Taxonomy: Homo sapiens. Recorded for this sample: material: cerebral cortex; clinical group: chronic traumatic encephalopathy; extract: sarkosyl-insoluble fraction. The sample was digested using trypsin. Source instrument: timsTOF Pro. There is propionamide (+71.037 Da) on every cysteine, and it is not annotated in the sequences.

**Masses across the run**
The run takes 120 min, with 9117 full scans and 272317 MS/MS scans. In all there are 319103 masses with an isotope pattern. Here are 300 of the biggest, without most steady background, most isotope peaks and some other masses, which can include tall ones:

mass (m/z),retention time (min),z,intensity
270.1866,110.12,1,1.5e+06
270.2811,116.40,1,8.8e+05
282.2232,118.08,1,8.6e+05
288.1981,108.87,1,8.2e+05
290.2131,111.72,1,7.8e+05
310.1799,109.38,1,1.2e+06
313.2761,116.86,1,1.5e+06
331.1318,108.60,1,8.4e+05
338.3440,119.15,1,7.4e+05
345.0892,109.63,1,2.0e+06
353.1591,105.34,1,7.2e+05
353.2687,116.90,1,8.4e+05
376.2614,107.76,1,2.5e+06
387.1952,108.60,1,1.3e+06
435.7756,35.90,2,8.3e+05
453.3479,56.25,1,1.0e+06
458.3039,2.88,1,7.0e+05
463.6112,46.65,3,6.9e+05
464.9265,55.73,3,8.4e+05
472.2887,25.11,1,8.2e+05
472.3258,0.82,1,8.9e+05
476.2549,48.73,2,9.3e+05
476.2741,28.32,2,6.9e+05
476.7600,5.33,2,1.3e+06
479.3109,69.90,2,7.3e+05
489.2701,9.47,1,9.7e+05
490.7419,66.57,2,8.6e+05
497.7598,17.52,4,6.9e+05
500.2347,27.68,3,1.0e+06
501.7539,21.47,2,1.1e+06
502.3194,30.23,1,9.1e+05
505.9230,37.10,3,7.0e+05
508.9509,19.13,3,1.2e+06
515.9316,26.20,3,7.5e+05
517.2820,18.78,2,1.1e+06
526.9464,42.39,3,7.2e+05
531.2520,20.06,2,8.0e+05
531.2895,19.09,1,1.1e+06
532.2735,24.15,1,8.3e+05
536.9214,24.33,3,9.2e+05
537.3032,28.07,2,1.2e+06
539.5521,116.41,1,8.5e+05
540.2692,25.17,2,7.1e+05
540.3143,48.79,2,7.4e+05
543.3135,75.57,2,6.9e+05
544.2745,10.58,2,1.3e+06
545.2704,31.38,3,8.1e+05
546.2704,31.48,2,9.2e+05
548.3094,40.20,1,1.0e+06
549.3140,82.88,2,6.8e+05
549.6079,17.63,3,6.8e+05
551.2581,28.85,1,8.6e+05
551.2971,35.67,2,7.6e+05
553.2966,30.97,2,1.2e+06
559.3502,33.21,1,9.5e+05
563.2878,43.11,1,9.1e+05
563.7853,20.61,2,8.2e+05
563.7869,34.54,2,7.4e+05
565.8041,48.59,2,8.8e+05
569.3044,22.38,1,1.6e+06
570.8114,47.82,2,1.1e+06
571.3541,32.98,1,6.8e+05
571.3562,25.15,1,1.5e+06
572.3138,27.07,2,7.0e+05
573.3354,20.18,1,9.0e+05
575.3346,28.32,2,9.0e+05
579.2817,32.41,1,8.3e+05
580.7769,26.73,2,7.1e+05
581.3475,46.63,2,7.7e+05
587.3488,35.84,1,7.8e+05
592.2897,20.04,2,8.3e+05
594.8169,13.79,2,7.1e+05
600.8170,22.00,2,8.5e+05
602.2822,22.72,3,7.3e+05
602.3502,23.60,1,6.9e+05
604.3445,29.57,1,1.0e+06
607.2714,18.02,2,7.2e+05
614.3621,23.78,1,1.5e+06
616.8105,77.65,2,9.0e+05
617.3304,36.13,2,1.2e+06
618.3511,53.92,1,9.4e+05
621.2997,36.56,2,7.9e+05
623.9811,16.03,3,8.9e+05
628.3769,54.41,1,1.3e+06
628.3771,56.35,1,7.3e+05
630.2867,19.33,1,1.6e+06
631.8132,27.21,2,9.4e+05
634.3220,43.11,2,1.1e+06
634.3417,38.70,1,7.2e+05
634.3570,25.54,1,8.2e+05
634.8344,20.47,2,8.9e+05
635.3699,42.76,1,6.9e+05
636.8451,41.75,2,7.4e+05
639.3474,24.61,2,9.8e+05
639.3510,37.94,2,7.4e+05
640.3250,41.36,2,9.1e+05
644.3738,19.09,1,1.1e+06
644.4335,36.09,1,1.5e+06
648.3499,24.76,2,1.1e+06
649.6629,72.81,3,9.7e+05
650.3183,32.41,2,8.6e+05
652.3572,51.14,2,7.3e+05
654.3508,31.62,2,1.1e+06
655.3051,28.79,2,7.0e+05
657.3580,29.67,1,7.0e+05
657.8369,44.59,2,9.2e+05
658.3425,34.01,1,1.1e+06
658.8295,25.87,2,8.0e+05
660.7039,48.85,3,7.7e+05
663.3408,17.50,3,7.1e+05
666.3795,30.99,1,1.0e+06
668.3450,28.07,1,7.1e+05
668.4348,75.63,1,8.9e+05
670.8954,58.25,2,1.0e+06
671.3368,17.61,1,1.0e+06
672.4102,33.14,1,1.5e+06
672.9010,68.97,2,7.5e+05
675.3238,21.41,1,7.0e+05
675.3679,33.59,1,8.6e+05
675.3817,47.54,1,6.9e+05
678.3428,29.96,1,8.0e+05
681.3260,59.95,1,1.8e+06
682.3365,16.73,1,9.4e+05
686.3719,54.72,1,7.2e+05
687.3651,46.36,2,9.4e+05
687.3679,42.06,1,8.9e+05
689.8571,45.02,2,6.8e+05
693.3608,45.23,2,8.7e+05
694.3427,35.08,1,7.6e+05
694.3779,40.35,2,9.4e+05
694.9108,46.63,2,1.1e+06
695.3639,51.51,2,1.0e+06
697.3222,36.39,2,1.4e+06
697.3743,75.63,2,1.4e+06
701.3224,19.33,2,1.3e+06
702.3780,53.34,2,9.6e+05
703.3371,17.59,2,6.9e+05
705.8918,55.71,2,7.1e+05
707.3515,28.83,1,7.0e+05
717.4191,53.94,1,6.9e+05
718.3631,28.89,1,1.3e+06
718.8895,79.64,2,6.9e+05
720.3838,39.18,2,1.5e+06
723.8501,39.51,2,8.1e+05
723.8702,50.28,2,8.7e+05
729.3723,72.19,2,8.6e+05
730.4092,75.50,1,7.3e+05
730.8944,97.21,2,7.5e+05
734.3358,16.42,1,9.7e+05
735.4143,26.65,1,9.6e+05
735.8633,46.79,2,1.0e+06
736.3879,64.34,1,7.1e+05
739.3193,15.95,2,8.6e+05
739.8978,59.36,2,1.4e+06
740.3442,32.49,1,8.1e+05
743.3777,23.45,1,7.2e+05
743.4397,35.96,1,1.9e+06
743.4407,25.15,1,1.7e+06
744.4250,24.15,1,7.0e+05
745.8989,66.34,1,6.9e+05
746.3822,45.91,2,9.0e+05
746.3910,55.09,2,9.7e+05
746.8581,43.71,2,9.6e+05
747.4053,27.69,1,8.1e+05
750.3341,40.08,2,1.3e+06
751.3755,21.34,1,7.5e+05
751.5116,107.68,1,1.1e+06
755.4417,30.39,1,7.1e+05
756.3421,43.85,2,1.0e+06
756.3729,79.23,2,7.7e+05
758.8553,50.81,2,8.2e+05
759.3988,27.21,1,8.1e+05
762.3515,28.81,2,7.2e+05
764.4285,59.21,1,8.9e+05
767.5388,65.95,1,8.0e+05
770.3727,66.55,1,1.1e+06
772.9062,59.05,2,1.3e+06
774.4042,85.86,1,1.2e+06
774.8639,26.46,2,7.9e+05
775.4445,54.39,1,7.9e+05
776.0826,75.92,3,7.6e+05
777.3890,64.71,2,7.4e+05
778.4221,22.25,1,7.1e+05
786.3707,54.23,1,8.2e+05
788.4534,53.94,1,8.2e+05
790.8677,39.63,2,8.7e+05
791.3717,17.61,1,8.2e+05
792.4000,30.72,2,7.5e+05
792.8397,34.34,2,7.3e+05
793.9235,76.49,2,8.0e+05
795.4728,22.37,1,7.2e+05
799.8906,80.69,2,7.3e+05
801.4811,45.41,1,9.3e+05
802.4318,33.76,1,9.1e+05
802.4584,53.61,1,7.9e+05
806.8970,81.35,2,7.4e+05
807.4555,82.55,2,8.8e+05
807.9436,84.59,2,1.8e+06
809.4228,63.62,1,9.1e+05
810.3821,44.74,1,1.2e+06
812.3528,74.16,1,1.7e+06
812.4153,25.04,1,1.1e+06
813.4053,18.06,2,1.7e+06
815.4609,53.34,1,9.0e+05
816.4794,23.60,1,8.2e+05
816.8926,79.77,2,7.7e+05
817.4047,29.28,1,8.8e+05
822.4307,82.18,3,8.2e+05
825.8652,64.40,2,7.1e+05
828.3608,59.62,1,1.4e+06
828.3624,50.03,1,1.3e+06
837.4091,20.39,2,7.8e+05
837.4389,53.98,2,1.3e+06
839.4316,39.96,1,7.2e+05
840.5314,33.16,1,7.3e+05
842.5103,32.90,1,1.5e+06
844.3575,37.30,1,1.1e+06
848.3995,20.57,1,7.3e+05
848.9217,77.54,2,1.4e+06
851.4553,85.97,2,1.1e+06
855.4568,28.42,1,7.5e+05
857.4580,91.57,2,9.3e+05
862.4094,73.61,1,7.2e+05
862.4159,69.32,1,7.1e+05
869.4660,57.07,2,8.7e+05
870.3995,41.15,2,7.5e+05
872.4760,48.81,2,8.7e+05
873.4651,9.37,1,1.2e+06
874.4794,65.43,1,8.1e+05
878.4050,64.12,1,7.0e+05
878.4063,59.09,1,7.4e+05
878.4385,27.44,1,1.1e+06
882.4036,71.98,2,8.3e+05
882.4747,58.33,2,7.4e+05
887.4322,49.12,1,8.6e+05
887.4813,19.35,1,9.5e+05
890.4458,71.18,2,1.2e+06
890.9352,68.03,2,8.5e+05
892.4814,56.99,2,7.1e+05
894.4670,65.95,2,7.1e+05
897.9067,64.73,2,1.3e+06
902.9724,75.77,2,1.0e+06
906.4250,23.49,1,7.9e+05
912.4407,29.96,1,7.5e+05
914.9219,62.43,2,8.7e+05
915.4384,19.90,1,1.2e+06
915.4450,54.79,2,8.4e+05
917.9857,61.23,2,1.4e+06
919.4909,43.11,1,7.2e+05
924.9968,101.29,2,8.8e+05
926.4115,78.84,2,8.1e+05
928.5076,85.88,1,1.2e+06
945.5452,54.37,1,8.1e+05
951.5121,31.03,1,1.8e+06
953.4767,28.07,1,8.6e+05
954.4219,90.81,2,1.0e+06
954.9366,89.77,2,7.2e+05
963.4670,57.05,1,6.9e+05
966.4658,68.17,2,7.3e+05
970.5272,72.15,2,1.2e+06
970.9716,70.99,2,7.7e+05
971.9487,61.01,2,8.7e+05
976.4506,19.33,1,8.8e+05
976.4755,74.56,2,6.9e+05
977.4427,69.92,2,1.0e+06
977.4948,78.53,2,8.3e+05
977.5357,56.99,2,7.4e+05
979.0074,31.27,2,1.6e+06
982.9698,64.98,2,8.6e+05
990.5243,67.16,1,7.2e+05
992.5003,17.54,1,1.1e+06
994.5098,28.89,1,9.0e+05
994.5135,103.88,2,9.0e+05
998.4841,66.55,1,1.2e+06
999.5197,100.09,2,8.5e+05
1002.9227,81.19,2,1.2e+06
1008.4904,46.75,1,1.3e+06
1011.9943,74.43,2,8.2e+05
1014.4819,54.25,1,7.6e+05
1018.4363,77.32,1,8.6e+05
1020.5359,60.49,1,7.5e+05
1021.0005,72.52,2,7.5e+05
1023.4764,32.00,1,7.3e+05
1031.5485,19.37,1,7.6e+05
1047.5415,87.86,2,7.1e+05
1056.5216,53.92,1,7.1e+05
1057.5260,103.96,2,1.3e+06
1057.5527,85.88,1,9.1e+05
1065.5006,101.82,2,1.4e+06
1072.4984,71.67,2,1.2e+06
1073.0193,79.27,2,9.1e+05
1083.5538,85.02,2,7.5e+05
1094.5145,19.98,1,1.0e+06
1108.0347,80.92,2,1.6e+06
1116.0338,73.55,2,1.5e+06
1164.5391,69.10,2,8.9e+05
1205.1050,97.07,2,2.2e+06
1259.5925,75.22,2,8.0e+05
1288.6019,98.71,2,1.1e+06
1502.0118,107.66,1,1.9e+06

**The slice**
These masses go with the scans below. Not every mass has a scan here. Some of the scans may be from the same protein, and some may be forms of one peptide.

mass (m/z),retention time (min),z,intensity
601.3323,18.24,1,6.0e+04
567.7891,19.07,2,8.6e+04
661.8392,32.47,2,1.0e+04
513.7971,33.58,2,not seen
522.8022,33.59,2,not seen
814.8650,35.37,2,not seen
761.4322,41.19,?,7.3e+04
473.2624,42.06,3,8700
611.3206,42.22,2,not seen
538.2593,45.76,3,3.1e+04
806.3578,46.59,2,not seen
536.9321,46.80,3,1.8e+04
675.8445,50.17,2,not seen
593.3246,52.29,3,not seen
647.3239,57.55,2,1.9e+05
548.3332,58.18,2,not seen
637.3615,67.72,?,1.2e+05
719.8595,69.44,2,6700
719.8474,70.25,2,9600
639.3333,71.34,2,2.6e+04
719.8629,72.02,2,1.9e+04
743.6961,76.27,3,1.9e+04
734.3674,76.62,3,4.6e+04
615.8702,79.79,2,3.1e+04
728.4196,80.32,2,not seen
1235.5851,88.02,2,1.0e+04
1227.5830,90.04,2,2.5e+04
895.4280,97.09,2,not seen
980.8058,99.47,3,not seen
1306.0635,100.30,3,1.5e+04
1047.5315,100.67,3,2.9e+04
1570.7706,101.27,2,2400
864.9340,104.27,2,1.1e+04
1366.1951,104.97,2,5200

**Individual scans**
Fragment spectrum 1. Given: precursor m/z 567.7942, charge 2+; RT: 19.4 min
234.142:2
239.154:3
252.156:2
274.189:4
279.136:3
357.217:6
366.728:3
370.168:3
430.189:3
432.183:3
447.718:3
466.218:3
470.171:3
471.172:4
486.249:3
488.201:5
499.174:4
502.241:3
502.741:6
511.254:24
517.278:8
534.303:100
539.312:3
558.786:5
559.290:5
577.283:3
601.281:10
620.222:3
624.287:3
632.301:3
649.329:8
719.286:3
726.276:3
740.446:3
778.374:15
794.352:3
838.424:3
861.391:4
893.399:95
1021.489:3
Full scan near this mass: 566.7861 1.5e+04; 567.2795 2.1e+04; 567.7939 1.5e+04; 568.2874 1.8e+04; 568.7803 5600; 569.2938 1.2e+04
Call: LKDEDPYVR - confident
Fragment assignments:
534.303: y4
893.399: y7
511.254: y8++
778.374: y6
601.281: b5
517.278: y4-NH3
649.329: y5
357.217: b3
502.741: y8-NH3++
559.290: precursor-NH3++
558.786: precursor-H2O++
488.201: internal-KDED
274.189: y2
861.391: b7
1021.489: y8
632.301: y5-NH3
502.241: y8-H2O++
486.249: b4

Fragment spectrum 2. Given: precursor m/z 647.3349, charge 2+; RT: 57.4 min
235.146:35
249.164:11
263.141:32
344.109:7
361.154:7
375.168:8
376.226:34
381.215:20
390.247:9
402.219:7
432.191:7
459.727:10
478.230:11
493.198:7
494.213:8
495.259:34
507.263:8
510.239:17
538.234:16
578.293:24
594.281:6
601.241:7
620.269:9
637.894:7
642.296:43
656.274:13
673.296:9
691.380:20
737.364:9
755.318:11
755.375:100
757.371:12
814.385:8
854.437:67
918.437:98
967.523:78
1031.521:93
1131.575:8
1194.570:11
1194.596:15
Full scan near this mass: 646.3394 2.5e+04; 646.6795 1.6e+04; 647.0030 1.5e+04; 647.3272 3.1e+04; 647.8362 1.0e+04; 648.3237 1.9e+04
Call: VYLYLM(+15.99)NYAK - confident
Fragment assignments:
755.375: y6
918.437: y7
1031.521: y8
642.296: y5
235.146: a2
495.259: y4
376.226: b3
263.141: b2
578.293: y5-CH4SO
691.380: y6-CH4SO
381.215: y3
538.234: internal-YLM(+15.99)N
1194.596: y9
478.230: y4-NH3
459.727: y7++

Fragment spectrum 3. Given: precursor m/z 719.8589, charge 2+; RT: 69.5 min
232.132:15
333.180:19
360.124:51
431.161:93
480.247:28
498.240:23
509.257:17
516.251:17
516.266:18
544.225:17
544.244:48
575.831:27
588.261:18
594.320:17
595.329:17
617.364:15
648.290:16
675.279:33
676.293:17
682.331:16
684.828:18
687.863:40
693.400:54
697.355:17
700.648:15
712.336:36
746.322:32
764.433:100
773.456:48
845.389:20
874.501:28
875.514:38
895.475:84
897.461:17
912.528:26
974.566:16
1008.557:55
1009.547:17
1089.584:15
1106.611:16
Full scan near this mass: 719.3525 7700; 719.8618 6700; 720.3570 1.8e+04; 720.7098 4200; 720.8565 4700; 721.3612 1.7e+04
Call: PDM(+15.99)AIMAVNSFVK - probable; P(+15.99)DMAIMAVNSFVK - unlikely
The doubt is over which residue is modified.
Fragment assignments, taking the likeliest candidate:
764.433: y7
431.161: b4
895.475: y8
1008.557: y9
693.400: y6
360.124: b3
544.244: b5
687.863: precursor-CH4SO++
675.279: b6
746.322: b7
480.247: b5-CH4SO
845.389: b8
516.251: a5
594.320: y5

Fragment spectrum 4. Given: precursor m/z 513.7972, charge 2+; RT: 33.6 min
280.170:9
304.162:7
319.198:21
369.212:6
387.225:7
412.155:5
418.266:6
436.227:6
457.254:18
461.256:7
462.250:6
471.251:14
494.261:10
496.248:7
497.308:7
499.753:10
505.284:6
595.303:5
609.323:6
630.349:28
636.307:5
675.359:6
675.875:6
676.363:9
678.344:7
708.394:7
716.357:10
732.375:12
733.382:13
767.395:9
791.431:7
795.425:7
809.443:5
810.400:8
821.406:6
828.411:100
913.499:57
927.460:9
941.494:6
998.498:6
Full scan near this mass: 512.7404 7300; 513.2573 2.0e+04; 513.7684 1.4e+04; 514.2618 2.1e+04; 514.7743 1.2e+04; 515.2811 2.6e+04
Call: LLST(-18.01)DPVTAK - possible; LLS(-18.01)TDPVTAK - unlikely
The doubt is over which residue is modified.
Fragment assignments, taking the likeliest candidate:
913.499: y9
630.349: y6
319.198: y3
457.254: y9++
494.261: b5-H2O
791.431: b8-H2O
708.394: b7
497.308: y5-H2O
505.284: precursor-NH3++
609.323: b6
418.266: y4
369.212: internal-PVTA
809.443: b8

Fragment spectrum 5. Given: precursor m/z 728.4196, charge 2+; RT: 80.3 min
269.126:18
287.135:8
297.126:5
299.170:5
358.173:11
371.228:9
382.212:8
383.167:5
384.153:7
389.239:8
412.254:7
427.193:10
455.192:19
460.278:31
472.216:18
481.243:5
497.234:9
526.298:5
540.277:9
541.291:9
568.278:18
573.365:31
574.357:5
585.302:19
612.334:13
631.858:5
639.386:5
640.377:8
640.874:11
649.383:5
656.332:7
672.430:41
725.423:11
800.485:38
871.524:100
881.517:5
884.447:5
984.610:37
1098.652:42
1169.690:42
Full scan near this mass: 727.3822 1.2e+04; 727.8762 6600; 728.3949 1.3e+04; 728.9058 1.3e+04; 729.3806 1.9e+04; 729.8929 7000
Call: ASQANIAQVLAELK - confident
Fragment assignments:
871.524: y8
1169.690: y11
1098.652: y10
672.430: y6
800.485: y7
984.610: y9
573.365: y5
460.278: y4
455.192: b5-NH3
585.302: b6
472.216: b5
269.126: b3-H2O
568.278: b6-NH3
358.173: b4
640.874: y12-H2O++ isotope
371.228: y3-H2O
287.135: b3
640.377: y12-H2O++
389.239: y3
412.254: internal-IAQV
656.332: b7
649.383: y12++
299.170: internal-ANI

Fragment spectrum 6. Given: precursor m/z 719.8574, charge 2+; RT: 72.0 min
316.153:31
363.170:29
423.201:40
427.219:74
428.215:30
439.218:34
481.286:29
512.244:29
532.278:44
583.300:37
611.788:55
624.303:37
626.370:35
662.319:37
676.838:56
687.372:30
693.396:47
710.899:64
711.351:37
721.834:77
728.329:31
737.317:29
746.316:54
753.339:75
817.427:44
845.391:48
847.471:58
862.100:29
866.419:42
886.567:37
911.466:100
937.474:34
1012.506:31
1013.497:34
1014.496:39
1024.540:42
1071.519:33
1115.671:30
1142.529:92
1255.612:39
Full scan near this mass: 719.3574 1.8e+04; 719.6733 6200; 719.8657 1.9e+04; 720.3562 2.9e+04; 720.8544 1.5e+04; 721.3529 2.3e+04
The same precursor as scan 3, but 3 min later. A modification may sit on another residue here, which would move the fragments between the two sites. The peaks in common include that scan's b7, b8 and y6.
Call: PDMAIM(+15.99)AVNSFVK - possible
Fragment assignments:
911.466: y8
847.471: y8-CH4SO
746.316: b7
845.391: b8
693.396: y6
1024.540: y9
711.351: precursor-NH3++
662.319: y12-H2O++

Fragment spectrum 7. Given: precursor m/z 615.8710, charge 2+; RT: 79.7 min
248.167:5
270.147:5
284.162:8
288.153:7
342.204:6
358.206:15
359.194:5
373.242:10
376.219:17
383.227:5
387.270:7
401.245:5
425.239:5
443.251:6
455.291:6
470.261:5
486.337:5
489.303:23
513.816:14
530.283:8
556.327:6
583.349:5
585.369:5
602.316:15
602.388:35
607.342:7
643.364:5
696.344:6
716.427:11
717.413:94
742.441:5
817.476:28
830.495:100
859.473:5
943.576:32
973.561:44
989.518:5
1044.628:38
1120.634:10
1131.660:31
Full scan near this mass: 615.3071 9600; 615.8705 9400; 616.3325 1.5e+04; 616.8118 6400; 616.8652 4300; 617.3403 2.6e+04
Call: VSTLLDLIQTK - confident
Fragment assignments:
830.495: y7
717.413: y6
1044.628: y9
602.388: y5
943.576: y8
1131.660: y10
489.303: y4
376.219: y3
358.206: y3-H2O
513.816: y9-H2O++
373.242: a4
288.153: b3
443.251: internal-TLLD
342.204: internal-LLD
383.227: b4-H2O
742.441: b7
401.245: b4
359.194: y3-NH3
270.147: b3-H2O
470.261: internal-DLIQ
585.369: y5-NH3

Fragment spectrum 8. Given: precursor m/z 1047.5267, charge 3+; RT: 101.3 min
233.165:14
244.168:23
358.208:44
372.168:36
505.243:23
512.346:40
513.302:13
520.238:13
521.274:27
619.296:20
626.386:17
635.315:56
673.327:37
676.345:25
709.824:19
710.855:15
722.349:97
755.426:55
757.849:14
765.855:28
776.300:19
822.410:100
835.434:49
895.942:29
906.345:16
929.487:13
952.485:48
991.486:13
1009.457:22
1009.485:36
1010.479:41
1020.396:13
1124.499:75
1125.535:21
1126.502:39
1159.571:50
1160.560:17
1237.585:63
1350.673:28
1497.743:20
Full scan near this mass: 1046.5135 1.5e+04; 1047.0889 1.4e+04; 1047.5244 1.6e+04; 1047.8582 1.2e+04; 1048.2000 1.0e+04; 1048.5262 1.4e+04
Call: LLTALNECTEWGQIFILDCLSNYNPK - confident
Fragment assignments:
722.349: y6
1124.499: y9
1237.585: y10
635.315: y5
755.426: b7
1159.571: b10
835.434: y7
358.208: y3
512.346: b5
372.168: internal-WGQ
1009.485: y8
1350.673: y11
521.274: y4
505.243: y8++
244.168: y2
1497.743: y12
619.296: y10++
626.386: b6
929.487: b8
991.486: y16++

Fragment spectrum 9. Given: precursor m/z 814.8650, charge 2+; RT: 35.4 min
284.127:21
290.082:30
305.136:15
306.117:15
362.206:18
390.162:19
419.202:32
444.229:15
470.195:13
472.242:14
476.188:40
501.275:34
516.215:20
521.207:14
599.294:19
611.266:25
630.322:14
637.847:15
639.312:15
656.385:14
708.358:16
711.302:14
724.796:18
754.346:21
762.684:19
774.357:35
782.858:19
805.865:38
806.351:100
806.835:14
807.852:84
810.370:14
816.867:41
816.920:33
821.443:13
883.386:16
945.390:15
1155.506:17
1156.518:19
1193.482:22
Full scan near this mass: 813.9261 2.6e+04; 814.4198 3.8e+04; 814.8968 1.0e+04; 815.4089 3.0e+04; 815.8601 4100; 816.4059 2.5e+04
Call: QGHIYM(+15.99)EMNFTNK - probable
Fragment assignments:
419.202: b4-NH3
1193.482: y9
754.346: y6
782.858: precursor-CH4SO++
883.386: y7
306.117: b3-NH3
305.136: b3-H2O

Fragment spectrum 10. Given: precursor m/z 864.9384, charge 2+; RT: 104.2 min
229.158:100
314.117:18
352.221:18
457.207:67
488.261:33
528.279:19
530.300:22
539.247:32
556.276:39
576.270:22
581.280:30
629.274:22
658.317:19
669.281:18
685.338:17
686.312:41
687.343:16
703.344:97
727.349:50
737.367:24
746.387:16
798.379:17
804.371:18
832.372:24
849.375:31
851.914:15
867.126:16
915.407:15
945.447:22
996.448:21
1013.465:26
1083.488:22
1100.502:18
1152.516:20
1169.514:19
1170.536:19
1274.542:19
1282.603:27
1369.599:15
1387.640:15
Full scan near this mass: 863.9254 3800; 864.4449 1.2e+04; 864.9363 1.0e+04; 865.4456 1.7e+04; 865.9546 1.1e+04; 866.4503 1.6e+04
Call: NNIDVFYFSCLIPL - confident
Fragment assignments:
229.158: y2
703.344: b6
457.207: b4
686.312: b6-NH3
556.276: b5
539.247: b5-NH3
849.375: b7-NH3
1013.465: b8
1083.488: b9-NH3
996.448: b8-NH3
528.279: a5
1274.542: b10
1100.502: b9
685.338: b6-H2O
1369.599: b11-H2O
1387.640: b11

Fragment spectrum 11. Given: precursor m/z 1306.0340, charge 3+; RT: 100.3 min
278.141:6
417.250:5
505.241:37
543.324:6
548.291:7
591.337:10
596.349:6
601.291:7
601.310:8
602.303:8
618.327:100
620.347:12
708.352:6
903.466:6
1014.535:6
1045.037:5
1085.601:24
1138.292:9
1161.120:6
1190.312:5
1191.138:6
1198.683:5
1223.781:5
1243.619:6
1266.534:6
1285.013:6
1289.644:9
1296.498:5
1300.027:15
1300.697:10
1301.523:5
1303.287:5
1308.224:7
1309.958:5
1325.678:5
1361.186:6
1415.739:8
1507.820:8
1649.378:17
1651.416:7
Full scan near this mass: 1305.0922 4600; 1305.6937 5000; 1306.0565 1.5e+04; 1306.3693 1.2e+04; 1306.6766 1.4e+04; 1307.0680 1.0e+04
Call: NSFGVIPSTPLAIHTPLMPNQSIDVSLPLNTLGPVM(+15.99)K via the M+1 peak - possible
Fragment assignments:
618.327: b6
505.241: b5
1085.601: y10
1649.378: y31++
1300.027: precursor-NH3+++
591.337: y11-NH3++
1300.697: y24-H2O++
1415.739: b27++
601.291: b6-NH3
903.466: b9
417.250: internal-FGVI
1198.683: y11

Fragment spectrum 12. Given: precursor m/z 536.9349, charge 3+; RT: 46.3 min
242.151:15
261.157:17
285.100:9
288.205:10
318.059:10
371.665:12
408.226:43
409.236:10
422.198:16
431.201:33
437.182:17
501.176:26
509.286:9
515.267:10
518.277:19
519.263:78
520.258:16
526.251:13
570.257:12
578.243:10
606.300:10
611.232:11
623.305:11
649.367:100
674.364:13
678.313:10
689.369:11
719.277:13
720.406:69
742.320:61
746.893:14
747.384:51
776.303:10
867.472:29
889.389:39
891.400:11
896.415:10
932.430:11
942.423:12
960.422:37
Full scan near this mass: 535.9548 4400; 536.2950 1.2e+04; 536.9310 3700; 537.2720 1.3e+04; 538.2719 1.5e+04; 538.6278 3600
Call: LQHM(+15.99)TDFAIQFNK - confident
Fragment assignments:
649.367: y5
519.263: y4-NH3
720.406: y6
742.320: b6
408.226: y3
889.389: b7
960.422: b8
867.472: y7
501.176: internal-HM(+15.99)TD
518.277: y4-H2O
261.157: y2
242.151: b2
526.251: b4
371.665: b6++
942.423: b8-H2O
932.430: a8
285.100: internal-HM(+15.99)

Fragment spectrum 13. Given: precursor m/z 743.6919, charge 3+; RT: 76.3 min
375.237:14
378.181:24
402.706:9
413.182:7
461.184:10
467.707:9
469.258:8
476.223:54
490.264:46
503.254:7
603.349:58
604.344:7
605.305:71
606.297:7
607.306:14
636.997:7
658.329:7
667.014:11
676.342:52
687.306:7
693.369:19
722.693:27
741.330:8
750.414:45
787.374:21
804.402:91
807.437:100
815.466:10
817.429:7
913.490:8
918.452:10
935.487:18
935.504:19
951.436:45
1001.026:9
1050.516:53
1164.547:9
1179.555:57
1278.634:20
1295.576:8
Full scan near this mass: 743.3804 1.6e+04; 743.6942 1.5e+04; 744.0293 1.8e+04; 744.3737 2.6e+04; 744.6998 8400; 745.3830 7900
Call: (+27.99)-LHDINAQMVEDQGFLDSLR - possible
Fragment assignments:
807.437: y7
603.349: y5
1179.555: b10
476.223: b8++
1050.516: b9
490.264: y4
951.436: b8
750.414: y6
1278.634: y11
935.487: y8
375.237: y3
918.452: y16++
467.707: b8-NH3++

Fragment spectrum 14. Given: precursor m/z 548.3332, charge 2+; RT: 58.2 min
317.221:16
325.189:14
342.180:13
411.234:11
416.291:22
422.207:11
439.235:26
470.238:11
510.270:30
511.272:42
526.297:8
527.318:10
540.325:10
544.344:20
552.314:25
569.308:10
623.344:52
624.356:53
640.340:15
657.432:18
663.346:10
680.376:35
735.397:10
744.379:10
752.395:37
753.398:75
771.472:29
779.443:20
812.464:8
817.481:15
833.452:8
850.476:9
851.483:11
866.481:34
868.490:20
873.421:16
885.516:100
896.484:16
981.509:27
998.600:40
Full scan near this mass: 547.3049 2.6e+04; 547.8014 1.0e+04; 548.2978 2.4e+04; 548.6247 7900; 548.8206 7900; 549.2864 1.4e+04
Call: PLNNLQVAVK - confident
Fragment assignments:
885.516: y8
998.600: y9
680.376: b6
771.472: y7
439.235: b4
552.314: b5
416.291: y4
779.443: b7
868.490: y8-NH3
544.344: y5
657.432: y6
317.221: y3
325.189: b3
342.180: internal-LNN
411.234: a4
422.207: b4-NH3
470.238: internal-NNLQ
527.318: y5-NH3
663.346: b6-NH3
850.476: b8
833.452: b8-NH3

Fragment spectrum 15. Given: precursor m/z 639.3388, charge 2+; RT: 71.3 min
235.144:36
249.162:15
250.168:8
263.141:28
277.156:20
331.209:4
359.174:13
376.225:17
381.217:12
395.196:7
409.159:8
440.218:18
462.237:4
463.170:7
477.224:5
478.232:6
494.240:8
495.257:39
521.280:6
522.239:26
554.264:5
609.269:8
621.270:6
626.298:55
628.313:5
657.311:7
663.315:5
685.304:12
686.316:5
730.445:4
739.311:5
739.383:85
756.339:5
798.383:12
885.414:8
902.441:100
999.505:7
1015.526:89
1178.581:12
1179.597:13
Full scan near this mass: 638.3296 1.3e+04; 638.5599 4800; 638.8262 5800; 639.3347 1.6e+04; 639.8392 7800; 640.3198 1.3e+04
Compared with scan 2, this peptide measures about 15.99 Da lighter. Shared peaks include scan 2's b2, b3, y3 and y4. Moved by the same mass: scan 2's y5 to 626.298, y6 to 739.383, y7 to 902.441, y8 to 1015.526, y9 to 1178.581.
Call: VYLYLMNYAK - confident
Fragment assignments:
902.441: y7
1015.526: y8
739.383: y6
626.298: y5
495.257: y4
235.144: a2
263.141: b2
522.239: internal-YLMN
277.156: internal-YL
440.218: internal-YLY
376.225: b3
249.162: internal-YL-CO
359.174: internal-LMN
1178.581: y9
381.217: y3
885.414: y7-NH3
609.269: y5-NH3
478.232: y4-NH3
521.280: b4-H2O

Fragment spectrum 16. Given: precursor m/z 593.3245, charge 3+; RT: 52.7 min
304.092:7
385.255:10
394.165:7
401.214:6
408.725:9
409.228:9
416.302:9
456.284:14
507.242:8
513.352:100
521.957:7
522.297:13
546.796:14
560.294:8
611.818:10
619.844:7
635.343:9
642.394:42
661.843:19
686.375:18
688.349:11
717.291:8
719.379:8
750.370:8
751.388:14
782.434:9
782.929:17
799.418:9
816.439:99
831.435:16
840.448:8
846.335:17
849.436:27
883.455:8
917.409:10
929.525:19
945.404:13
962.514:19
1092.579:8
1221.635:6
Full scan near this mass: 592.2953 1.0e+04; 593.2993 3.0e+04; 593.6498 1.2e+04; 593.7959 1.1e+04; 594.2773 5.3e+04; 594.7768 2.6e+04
Call: VDKITEYLCEPLRK - confident
Fragment assignments:
513.352: y4
816.439: y6
642.394: y5
849.436: b7
962.514: b8
929.525: y7
661.843: y10++
686.375: b6
831.435: b7-H2O
456.284: b4
546.796: y8++
799.418: y6-NH3
408.725: y6++
782.434: y12++
416.302: y3
1092.579: y8
507.242: internal-ITEY
521.957: y12+++
394.165: internal-TEY
1221.635: y9

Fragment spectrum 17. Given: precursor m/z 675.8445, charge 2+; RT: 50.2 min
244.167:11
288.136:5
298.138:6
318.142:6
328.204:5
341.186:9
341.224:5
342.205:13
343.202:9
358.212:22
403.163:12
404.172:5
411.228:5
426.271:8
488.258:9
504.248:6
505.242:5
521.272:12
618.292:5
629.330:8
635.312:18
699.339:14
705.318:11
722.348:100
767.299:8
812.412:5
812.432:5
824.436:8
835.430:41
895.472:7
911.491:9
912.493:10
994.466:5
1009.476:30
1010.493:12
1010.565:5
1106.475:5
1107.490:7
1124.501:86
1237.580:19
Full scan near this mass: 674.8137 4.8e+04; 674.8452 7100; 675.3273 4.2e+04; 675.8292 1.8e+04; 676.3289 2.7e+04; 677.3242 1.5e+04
Against scan 8, the neutral mass is about 1789.88 Da lighter. Shared peaks include that scan's y4, y5, y6, y7, y8, y8++, y9 and y10.
Call: ILDCLSNYNPK - confident
Fragment assignments:
722.348: y6
1124.501: y9
835.430: y7
1009.476: y8
358.212: y3
1237.580: y10
635.312: y5
342.205: b3
403.163: internal-LDC
521.272: y4
705.318: y6-NH3
244.167: y2
341.186: y3-NH3
629.330: b5
1107.490: y9-NH3
504.248: y4-NH3
1106.475: y9-H2O
288.136: internal-CL
505.242: y8++
618.292: y5-NH3

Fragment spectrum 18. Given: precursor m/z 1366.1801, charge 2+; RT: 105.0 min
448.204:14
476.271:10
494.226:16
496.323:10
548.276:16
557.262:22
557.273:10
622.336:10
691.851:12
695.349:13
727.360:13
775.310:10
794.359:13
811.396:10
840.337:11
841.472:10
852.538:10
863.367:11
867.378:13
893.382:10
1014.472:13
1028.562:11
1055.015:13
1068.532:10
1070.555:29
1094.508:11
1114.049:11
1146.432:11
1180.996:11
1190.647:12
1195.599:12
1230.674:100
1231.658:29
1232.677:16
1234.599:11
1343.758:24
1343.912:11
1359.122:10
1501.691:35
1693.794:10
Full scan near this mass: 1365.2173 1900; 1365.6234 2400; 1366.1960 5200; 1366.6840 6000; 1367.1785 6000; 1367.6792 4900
Call: NN(+0.98)IDVFYFSCLIPLNVLFVEDGK - possible; N(+0.98)NIDVFYFSCLIPLNVLFVEDGK - possible
The doubt is over which residue is modified.
Fragment assignments, taking the likeliest candidate:
1230.674: y11
1501.691: b12
1343.758: y12
557.262: b5
448.204: y4
867.378: b7
1014.472: b8
557.273: internal-VFYF

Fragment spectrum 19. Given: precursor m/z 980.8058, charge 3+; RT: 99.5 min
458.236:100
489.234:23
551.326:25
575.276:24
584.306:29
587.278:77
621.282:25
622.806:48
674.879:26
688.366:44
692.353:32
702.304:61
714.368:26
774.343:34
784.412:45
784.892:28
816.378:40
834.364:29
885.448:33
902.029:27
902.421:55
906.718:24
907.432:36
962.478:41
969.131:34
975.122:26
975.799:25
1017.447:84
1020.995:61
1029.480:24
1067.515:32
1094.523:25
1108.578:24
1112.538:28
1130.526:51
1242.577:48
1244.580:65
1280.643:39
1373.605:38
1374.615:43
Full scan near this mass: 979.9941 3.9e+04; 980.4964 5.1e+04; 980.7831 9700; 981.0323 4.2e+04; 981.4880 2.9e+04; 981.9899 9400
Call: YPNKYESIIATLCENLDSLDEPDAR - probable
Fragment assignments:
458.236: y4
1017.447: y9
587.278: y5
1244.580: y11
702.304: y6
1020.995: y18-H2O++
902.421: y8
1130.526: y10
688.366: b12-H2O++
1374.615: b24-H2O++
962.478: b16++
1280.643: b11
1373.605: y12
774.343: y13++
1112.538: y10-H2O
975.122: precursor-NH3+++
1108.578: b9
489.234: b8-H2O++

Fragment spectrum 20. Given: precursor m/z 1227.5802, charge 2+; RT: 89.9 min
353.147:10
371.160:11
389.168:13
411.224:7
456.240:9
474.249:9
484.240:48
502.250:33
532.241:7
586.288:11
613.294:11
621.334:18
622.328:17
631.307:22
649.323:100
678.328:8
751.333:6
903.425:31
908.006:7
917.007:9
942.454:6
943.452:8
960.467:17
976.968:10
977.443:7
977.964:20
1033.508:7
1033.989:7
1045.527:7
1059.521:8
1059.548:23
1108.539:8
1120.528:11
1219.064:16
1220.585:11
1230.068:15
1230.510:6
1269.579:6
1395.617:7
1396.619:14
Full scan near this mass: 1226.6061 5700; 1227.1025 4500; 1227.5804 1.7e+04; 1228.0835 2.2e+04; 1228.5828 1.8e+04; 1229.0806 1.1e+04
Call: DVSSLFPDVVNCM(+15.99)QTDNLELK - probable
Fragment assignments:
649.323: b6
484.240: b5-H2O
502.250: b5
903.425: y15++
1059.548: b10
631.307: b6-H2O
960.467: b9
1219.064: precursor-NH3++
389.168: b4
371.160: b4-H2O
1120.528: y19++
976.968: y16++
1033.508: y17++
1395.617: y11
411.224: internal-PDVV
942.454: b9-H2O

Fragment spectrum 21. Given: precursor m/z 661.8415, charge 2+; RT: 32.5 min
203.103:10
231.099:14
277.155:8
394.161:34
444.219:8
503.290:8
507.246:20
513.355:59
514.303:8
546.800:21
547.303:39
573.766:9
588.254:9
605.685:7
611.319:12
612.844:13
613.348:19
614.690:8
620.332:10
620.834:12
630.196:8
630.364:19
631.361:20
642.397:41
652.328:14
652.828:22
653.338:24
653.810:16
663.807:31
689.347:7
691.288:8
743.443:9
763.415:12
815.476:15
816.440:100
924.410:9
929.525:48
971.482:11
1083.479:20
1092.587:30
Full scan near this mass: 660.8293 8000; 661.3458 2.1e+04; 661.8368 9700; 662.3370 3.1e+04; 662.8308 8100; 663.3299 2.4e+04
Against scan 16, the neutral mass is about 455.28 Da lighter. The peaks in common include scan 16's y4, y5, y6, y7, y8 and y8++. Moved by the same mass: scan 16's b6 to 231.099 (b2 here), b7 to 394.161 (b3 here).
Call: TEYLCEPLRK - confident
Fragment assignments:
816.440: y6
513.355: y4
929.525: y7
642.397: y5
394.161: b3
1092.587: y8
653.338: precursor-NH3++
652.828: precursor-H2O++
546.800: y8++
507.246: b4
231.099: b2
611.319: y9++
203.103: a2
277.155: internal-YL

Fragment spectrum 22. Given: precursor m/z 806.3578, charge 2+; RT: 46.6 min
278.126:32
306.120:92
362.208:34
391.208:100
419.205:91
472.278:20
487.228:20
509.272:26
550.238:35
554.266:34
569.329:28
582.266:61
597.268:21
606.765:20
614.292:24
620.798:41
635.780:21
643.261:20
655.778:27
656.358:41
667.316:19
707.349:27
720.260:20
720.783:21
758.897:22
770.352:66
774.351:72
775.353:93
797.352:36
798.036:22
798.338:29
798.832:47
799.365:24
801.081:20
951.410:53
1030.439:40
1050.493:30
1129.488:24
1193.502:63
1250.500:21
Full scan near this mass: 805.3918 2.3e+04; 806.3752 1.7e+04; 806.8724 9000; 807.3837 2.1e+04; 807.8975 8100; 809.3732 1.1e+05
Call: (-17.03)-QGHIYMEM(+15.99)NFTNK - probable
Fragment assignments:
391.208: a4
306.120: b3
419.205: b4
774.351: precursor-CH4SO++
770.352: y6
1193.502: y9
582.266: b5
1030.439: y8
797.352: precursor-H2O++
362.208: y3
278.126: a3
509.272: y4
1250.500: b10

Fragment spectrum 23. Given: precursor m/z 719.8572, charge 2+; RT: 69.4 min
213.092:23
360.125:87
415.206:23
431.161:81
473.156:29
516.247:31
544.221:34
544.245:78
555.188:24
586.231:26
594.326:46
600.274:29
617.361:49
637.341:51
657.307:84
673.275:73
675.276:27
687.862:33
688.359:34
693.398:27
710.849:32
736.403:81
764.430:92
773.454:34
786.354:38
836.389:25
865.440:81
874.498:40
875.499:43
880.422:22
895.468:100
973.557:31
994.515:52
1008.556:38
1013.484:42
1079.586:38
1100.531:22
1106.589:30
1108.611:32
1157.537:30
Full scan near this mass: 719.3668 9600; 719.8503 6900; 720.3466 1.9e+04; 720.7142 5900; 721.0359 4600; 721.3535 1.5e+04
Same precursor as scan 3 and at about the same time. The peaks in common include scan 3's b4, b5, b6, y5, y6, y7, y8 and y9.
Call: PDM(+15.99)AIMAVNSFVK - probable; P(+15.99)DMAIMAVNSFVK - unlikely
The doubt is over which residue is modified.
Fragment assignments, taking the likeliest candidate:
895.468: y8
764.430: y7
360.125: b3
431.161: b4
544.245: b5
594.326: y5
1008.556: y9
1079.586: y10
688.359: precursor-CH4SO++ isotope
687.862: precursor-CH4SO++
710.849: precursor-H2O++
516.247: a5
675.276: b6
693.398: y6

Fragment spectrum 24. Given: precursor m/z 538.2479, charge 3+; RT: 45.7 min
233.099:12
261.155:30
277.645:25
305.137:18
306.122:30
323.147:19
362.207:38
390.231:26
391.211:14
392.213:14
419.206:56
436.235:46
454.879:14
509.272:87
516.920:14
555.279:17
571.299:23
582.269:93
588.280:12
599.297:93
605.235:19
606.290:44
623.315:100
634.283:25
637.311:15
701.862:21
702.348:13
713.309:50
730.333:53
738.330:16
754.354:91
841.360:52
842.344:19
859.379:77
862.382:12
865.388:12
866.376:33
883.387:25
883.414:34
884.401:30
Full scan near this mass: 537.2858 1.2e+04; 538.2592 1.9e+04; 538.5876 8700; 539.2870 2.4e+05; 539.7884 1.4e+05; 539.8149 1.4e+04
Call: QGHIYMEMNFTNK - confident
Fragment assignments:
623.315: y5
582.269: b5-NH3
599.297: b5
754.354: y6
509.272: y4
859.379: b7
419.206: b4-NH3
730.333: b6
841.360: b7-H2O
713.309: b6-NH3
436.235: b4
606.290: y5-NH3
362.207: y3
866.376: y7-NH3
306.122: b3-NH3
261.155: y2
883.387: y7
571.299: a5
842.344: b7-NH3
323.147: b3
305.137: b3-H2O
865.388: y7-H2O

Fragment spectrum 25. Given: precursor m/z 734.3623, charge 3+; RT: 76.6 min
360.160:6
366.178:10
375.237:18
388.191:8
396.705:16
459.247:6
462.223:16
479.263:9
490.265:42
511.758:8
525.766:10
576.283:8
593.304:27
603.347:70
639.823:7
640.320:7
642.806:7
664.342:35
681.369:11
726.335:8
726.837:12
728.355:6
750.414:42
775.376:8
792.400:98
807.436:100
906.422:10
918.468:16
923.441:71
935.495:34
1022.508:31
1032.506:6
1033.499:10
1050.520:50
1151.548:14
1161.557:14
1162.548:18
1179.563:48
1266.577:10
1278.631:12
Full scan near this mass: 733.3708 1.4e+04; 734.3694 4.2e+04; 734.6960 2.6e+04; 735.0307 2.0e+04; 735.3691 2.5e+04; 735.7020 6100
Call: LHDINAQMVEDQGFLDSLR - confident
Fragment assignments:
807.436: y7
792.400: b7
923.441: b8
603.347: y5
1050.520: y9
1179.563: y10
490.265: y4
750.414: y6
664.342: b6
935.495: y8
1022.508: b9
593.304: b5
1162.548: y10-NH3
375.237: y3
396.705: b7++
462.223: b8++
1151.548: b10
1161.557: y10-H2O
726.837: b13++ isotope
1278.631: y11
1266.577: b11
366.178: b3
525.766: y9++
906.422: b8-NH3
1033.499: y9-NH3
479.263: b4
726.335: b13++
576.283: b10++
775.376: b7-NH3
388.191: b7-NH3++
511.758: b9++
640.320: y11++ isotope
639.823: y11++
1032.506: y9-H2O
360.160: internal-MVE
728.355: precursor-H2O+++
459.247: y8-H2O++

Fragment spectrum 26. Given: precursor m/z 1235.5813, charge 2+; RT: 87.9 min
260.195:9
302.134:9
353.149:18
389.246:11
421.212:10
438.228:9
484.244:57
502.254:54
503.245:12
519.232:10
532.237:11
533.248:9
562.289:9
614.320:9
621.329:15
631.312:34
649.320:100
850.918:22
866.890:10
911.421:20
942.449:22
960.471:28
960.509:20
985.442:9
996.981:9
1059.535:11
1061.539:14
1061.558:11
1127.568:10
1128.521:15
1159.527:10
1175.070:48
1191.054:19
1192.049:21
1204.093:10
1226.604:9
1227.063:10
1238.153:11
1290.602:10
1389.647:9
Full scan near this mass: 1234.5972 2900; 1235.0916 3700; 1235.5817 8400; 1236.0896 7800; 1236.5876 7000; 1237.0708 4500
Call: DVSSLFPDVVNCM(+31.99)QTDNLELK - unlikely
Fragment assignments:
649.320: b6
484.244: b5-H2O
502.254: b5
631.312: b6-H2O
960.471: b9
942.449: b9-H2O
960.509: y8
911.421: y15++
1128.521: y19++
621.329: a6
1059.535: b10
389.246: y3
1227.063: precursor-NH3++
302.134: b3
260.195: y2

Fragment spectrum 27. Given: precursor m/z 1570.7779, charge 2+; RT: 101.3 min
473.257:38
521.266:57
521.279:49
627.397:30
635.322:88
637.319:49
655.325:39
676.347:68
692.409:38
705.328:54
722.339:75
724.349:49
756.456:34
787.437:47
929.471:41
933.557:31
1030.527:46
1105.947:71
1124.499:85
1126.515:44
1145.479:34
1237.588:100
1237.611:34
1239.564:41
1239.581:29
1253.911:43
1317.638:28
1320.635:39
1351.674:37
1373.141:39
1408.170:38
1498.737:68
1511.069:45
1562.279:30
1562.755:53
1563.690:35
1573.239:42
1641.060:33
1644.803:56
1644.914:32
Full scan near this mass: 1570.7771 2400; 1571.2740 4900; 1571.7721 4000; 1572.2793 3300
Same neutral mass as scan 8, at another charge and at about the same time. Recurring here: scan 8's b8, y4, y5, y6, y9 and y10.
Call: LLTALNECTEWGQIFILDCLSNYNPK - probable
Fragment assignments:
1237.588: y10
635.322: y5
1124.499: y9
722.339: y6
521.266: y4
705.328: y6-NH3
1030.527: b9
929.471: b8
1562.279: precursor-NH3++

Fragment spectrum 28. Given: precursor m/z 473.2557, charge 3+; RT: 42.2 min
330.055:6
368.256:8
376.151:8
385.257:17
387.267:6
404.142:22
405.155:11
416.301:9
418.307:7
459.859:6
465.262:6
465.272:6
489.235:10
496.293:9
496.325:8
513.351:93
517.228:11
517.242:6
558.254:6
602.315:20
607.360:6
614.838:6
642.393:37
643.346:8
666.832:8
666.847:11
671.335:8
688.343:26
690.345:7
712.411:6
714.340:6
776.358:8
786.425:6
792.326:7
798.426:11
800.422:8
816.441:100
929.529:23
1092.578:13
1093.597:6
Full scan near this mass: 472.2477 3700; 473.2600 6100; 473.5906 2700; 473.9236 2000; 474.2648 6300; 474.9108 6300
Against scan 21, this peptide measures about 95.08 Da heavier. Shared peaks include that scan's y4, y5, y6, y7 and y8. Moved by the same mass: that scan's b3 to 489.235 (b4 here), b4 to 602.315 (b5 here).
Call: IT(-18.01)EYLCEPLRK - possible; ITE(-18.01)YLCEPLRK - unlikely
The doubt is over which residue is modified.
Fragment assignments, taking the likeliest candidate:
816.441: y6
513.351: y4
642.393: y5
929.529: y7
602.315: b5
1092.578: y8
798.426: y6-H2O
489.235: b4
416.301: y3
376.151: internal-T(-18.01)EY
776.358: b6
496.325: y4-NH3
465.262: y7++

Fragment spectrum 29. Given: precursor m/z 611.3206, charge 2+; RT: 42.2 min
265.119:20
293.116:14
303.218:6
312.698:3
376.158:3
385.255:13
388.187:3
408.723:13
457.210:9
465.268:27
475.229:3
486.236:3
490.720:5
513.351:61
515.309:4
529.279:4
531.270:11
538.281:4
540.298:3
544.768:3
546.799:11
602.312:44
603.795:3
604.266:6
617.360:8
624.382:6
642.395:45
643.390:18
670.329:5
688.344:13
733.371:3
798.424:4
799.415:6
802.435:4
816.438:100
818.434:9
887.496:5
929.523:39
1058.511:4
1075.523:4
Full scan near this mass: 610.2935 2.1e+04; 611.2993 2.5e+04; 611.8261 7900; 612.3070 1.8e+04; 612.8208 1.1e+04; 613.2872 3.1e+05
Compared with scan 21, this peptide measures about 101.04 Da lighter. Recurring here: scan 21's y4, y5, y6, y7 and y8++. Shifted by that mass: scan 21's b3 to 293.116 (b2 here).
Call: EYLCEPLRK - confident
Fragment assignments:
816.438: y6
513.351: y4
642.395: y5
602.312: precursor-H2O++
929.523: y7
465.268: y7++
265.119: a2
293.116: b2
408.723: y6++
546.799: y8++
624.382: y5-H2O
303.218: y2
799.415: y6-NH3
1075.523: b8
538.281: y8-NH3++
798.424: y6-H2O
1058.511: b8-NH3
388.187: b3-H2O
312.698: y5-H2O++

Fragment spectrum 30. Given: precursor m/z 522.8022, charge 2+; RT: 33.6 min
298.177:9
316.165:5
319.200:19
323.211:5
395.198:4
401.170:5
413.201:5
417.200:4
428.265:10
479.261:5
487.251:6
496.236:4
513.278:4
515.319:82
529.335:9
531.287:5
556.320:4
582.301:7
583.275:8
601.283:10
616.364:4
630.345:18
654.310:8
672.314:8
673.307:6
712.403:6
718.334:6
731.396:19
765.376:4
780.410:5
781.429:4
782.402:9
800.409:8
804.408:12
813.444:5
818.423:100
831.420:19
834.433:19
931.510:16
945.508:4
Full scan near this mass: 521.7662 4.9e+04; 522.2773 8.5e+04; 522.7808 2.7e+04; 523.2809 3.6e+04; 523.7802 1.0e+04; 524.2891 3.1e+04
Call: LLSTDPVTAK - confident
Fragment assignments:
818.423: y8
515.319: y5
319.200: y3
731.396: y7
630.345: y6
931.510: y9
298.177: internal-PVT
800.409: y8-H2O
401.170: internal-STDP
413.201: internal-TDPV
417.200: internal-LSTD

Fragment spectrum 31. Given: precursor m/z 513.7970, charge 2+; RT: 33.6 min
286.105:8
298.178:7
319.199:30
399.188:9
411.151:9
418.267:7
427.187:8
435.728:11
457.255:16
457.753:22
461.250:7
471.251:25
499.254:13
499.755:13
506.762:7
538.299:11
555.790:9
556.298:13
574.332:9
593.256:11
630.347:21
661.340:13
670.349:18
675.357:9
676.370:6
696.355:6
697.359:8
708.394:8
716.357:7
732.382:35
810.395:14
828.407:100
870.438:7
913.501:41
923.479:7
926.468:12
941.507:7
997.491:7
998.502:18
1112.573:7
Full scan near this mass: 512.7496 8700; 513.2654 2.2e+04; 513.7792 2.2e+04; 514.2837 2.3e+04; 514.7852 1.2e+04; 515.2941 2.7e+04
Call: LLST(-18.01)DPVTAK - unlikely; LLS(-18.01)TDPVTAK - unlikely
The doubt is over which residue is modified.
Fragment assignments, taking the likeliest candidate:
913.501: y9
319.199: y3
630.347: y6
457.255: y9++
399.188: internal-LST(-18.01)D
708.394: b7
286.105: internal-ST(-18.01)D
418.267: y4
298.178: internal-PVT
696.355: y7-NH3

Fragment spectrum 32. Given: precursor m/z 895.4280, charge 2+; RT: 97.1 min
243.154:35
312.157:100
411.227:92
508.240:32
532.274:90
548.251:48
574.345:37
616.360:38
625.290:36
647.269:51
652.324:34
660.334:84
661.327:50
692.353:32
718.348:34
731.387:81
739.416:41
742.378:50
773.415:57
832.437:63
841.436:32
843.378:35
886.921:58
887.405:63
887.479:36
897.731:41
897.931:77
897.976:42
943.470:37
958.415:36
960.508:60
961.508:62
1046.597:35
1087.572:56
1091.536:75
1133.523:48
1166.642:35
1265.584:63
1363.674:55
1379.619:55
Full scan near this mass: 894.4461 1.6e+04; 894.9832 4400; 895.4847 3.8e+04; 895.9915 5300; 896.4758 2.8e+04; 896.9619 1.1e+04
Call: PDVVNCMQTDNLELK - confident
Fragment assignments:
312.157: b3
411.227: b4
731.387: y6
1091.536: y9
1265.584: y10
832.437: y7
961.508: y8 isotope
960.508: y8
886.921: precursor-NH3++
1379.619: y11
616.360: y5
943.470: y8-NH3
958.415: b8
508.240: b5-NH3

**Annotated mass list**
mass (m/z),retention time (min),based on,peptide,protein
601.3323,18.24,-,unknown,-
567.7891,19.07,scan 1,LKDEDPYVR,AP2B1 (or a close relative)
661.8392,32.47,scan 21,TEYLCEPLRK,AP2B1 (or a close relative)
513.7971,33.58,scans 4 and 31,LLST(-18.01)DPVTAK (site uncertain),AP2B1
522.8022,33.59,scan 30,LLSTDPVTAK,AP2B1
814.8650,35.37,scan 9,QGHIYM(+15.99)EMNFTNK,AP2B1
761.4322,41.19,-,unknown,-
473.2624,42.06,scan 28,IT(-18.01)EYLCEPLRK (site uncertain),AP2B1 (or a close relative)
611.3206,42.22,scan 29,EYLCEPLRK,AP2B1 (or a close relative)
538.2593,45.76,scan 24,QGHIYMEMNFTNK,AP2B1
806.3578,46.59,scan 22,(-17.03)-QGHIYMEM(+15.99)NFTNK,AP2B1
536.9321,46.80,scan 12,LQHM(+15.99)TDFAIQFNK,AP2B1
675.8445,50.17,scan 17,ILDCLSNYNPK,AP2B1
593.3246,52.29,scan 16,VDKITEYLCEPLRK,AP2B1 (or a close relative)
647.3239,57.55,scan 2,VYLYLM(+15.99)NYAK,AP2B1 (or a close relative)
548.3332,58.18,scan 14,PLNNLQVAVK,AP2B1 (or a close relative)
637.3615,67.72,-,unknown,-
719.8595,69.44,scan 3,PDM(+15.99)AIMAVNSFVK (site uncertain),AP2B1
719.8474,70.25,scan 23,PDM(+15.99)AIMAVNSFVK (site uncertain),AP2B1
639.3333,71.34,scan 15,VYLYLMNYAK,AP2B1 (or a close relative)
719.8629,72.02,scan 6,PDMAIM(+15.99)AVNSFVK (uncertain),"AP2B1, if the peptide is right"
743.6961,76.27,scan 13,(+27.99)-LHDINAQMVEDQGFLDSLR (only a guess),"AP2B1, if the peptide is right"
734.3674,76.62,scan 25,LHDINAQMVEDQGFLDSLR,AP2B1
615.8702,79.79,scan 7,VSTLLDLIQTK,AP2B1 (or a close relative)
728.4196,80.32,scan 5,ASQANIAQVLAELK,AP2B1 (or a close relative)
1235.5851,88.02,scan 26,DVSSLFPDVVNCM(+31.99)QTDNLELK (only a guess),"AP2B1, if the peptide is right"
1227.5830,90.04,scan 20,DVSSLFPDVVNCM(+15.99)QTDNLELK,AP2B1
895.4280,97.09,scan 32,PDVVNCMQTDNLELK,AP2B1 (or a close relative)
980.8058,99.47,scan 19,YPNKYESIIATLCENLDSLDEPDAR,AP2B1
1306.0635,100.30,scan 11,NSFGVIPSTPLAIHTPLMPNQSIDVSLPLNTLGPVM(+15.99)K via the M+1 peak (uncertain),"AP2B1, if the peptide is right"
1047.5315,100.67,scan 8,LLTALNECTEWGQIFILDCLSNYNPK,AP2B1
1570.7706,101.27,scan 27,LLTALNECTEWGQIFILDCLSNYNPK,AP2B1
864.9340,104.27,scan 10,NNIDVFYFSCLIPL,AP2B1
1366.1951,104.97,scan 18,NN(+0.98)IDVFYFSCLIPLNVLFVEDGK (only a guess),"AP2B1, if the peptide is right"

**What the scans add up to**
- Scans 1, 2, 3, 4, 5, 7, 8, 9, 10, 12, 14, 15, 16, 17, 19, 20, 21, 22, 23, 24, 25, 27, 28, 29, 30 and 32: 20 peptides of AP-2 complex subunit beta (AP2B1, P63010). These scans cover residues 46-66, 69-78, 81-93, 115-128, 130-138, 148-166, 207-232, 346-359, 392-402, 421-445, 529-538, 733-745, 747-759 and 799-822 of its 937 residues. 10 of the peptides could also come from a close relative. Scans 6, 11, 13, 18, 26 and 31 may belong here too.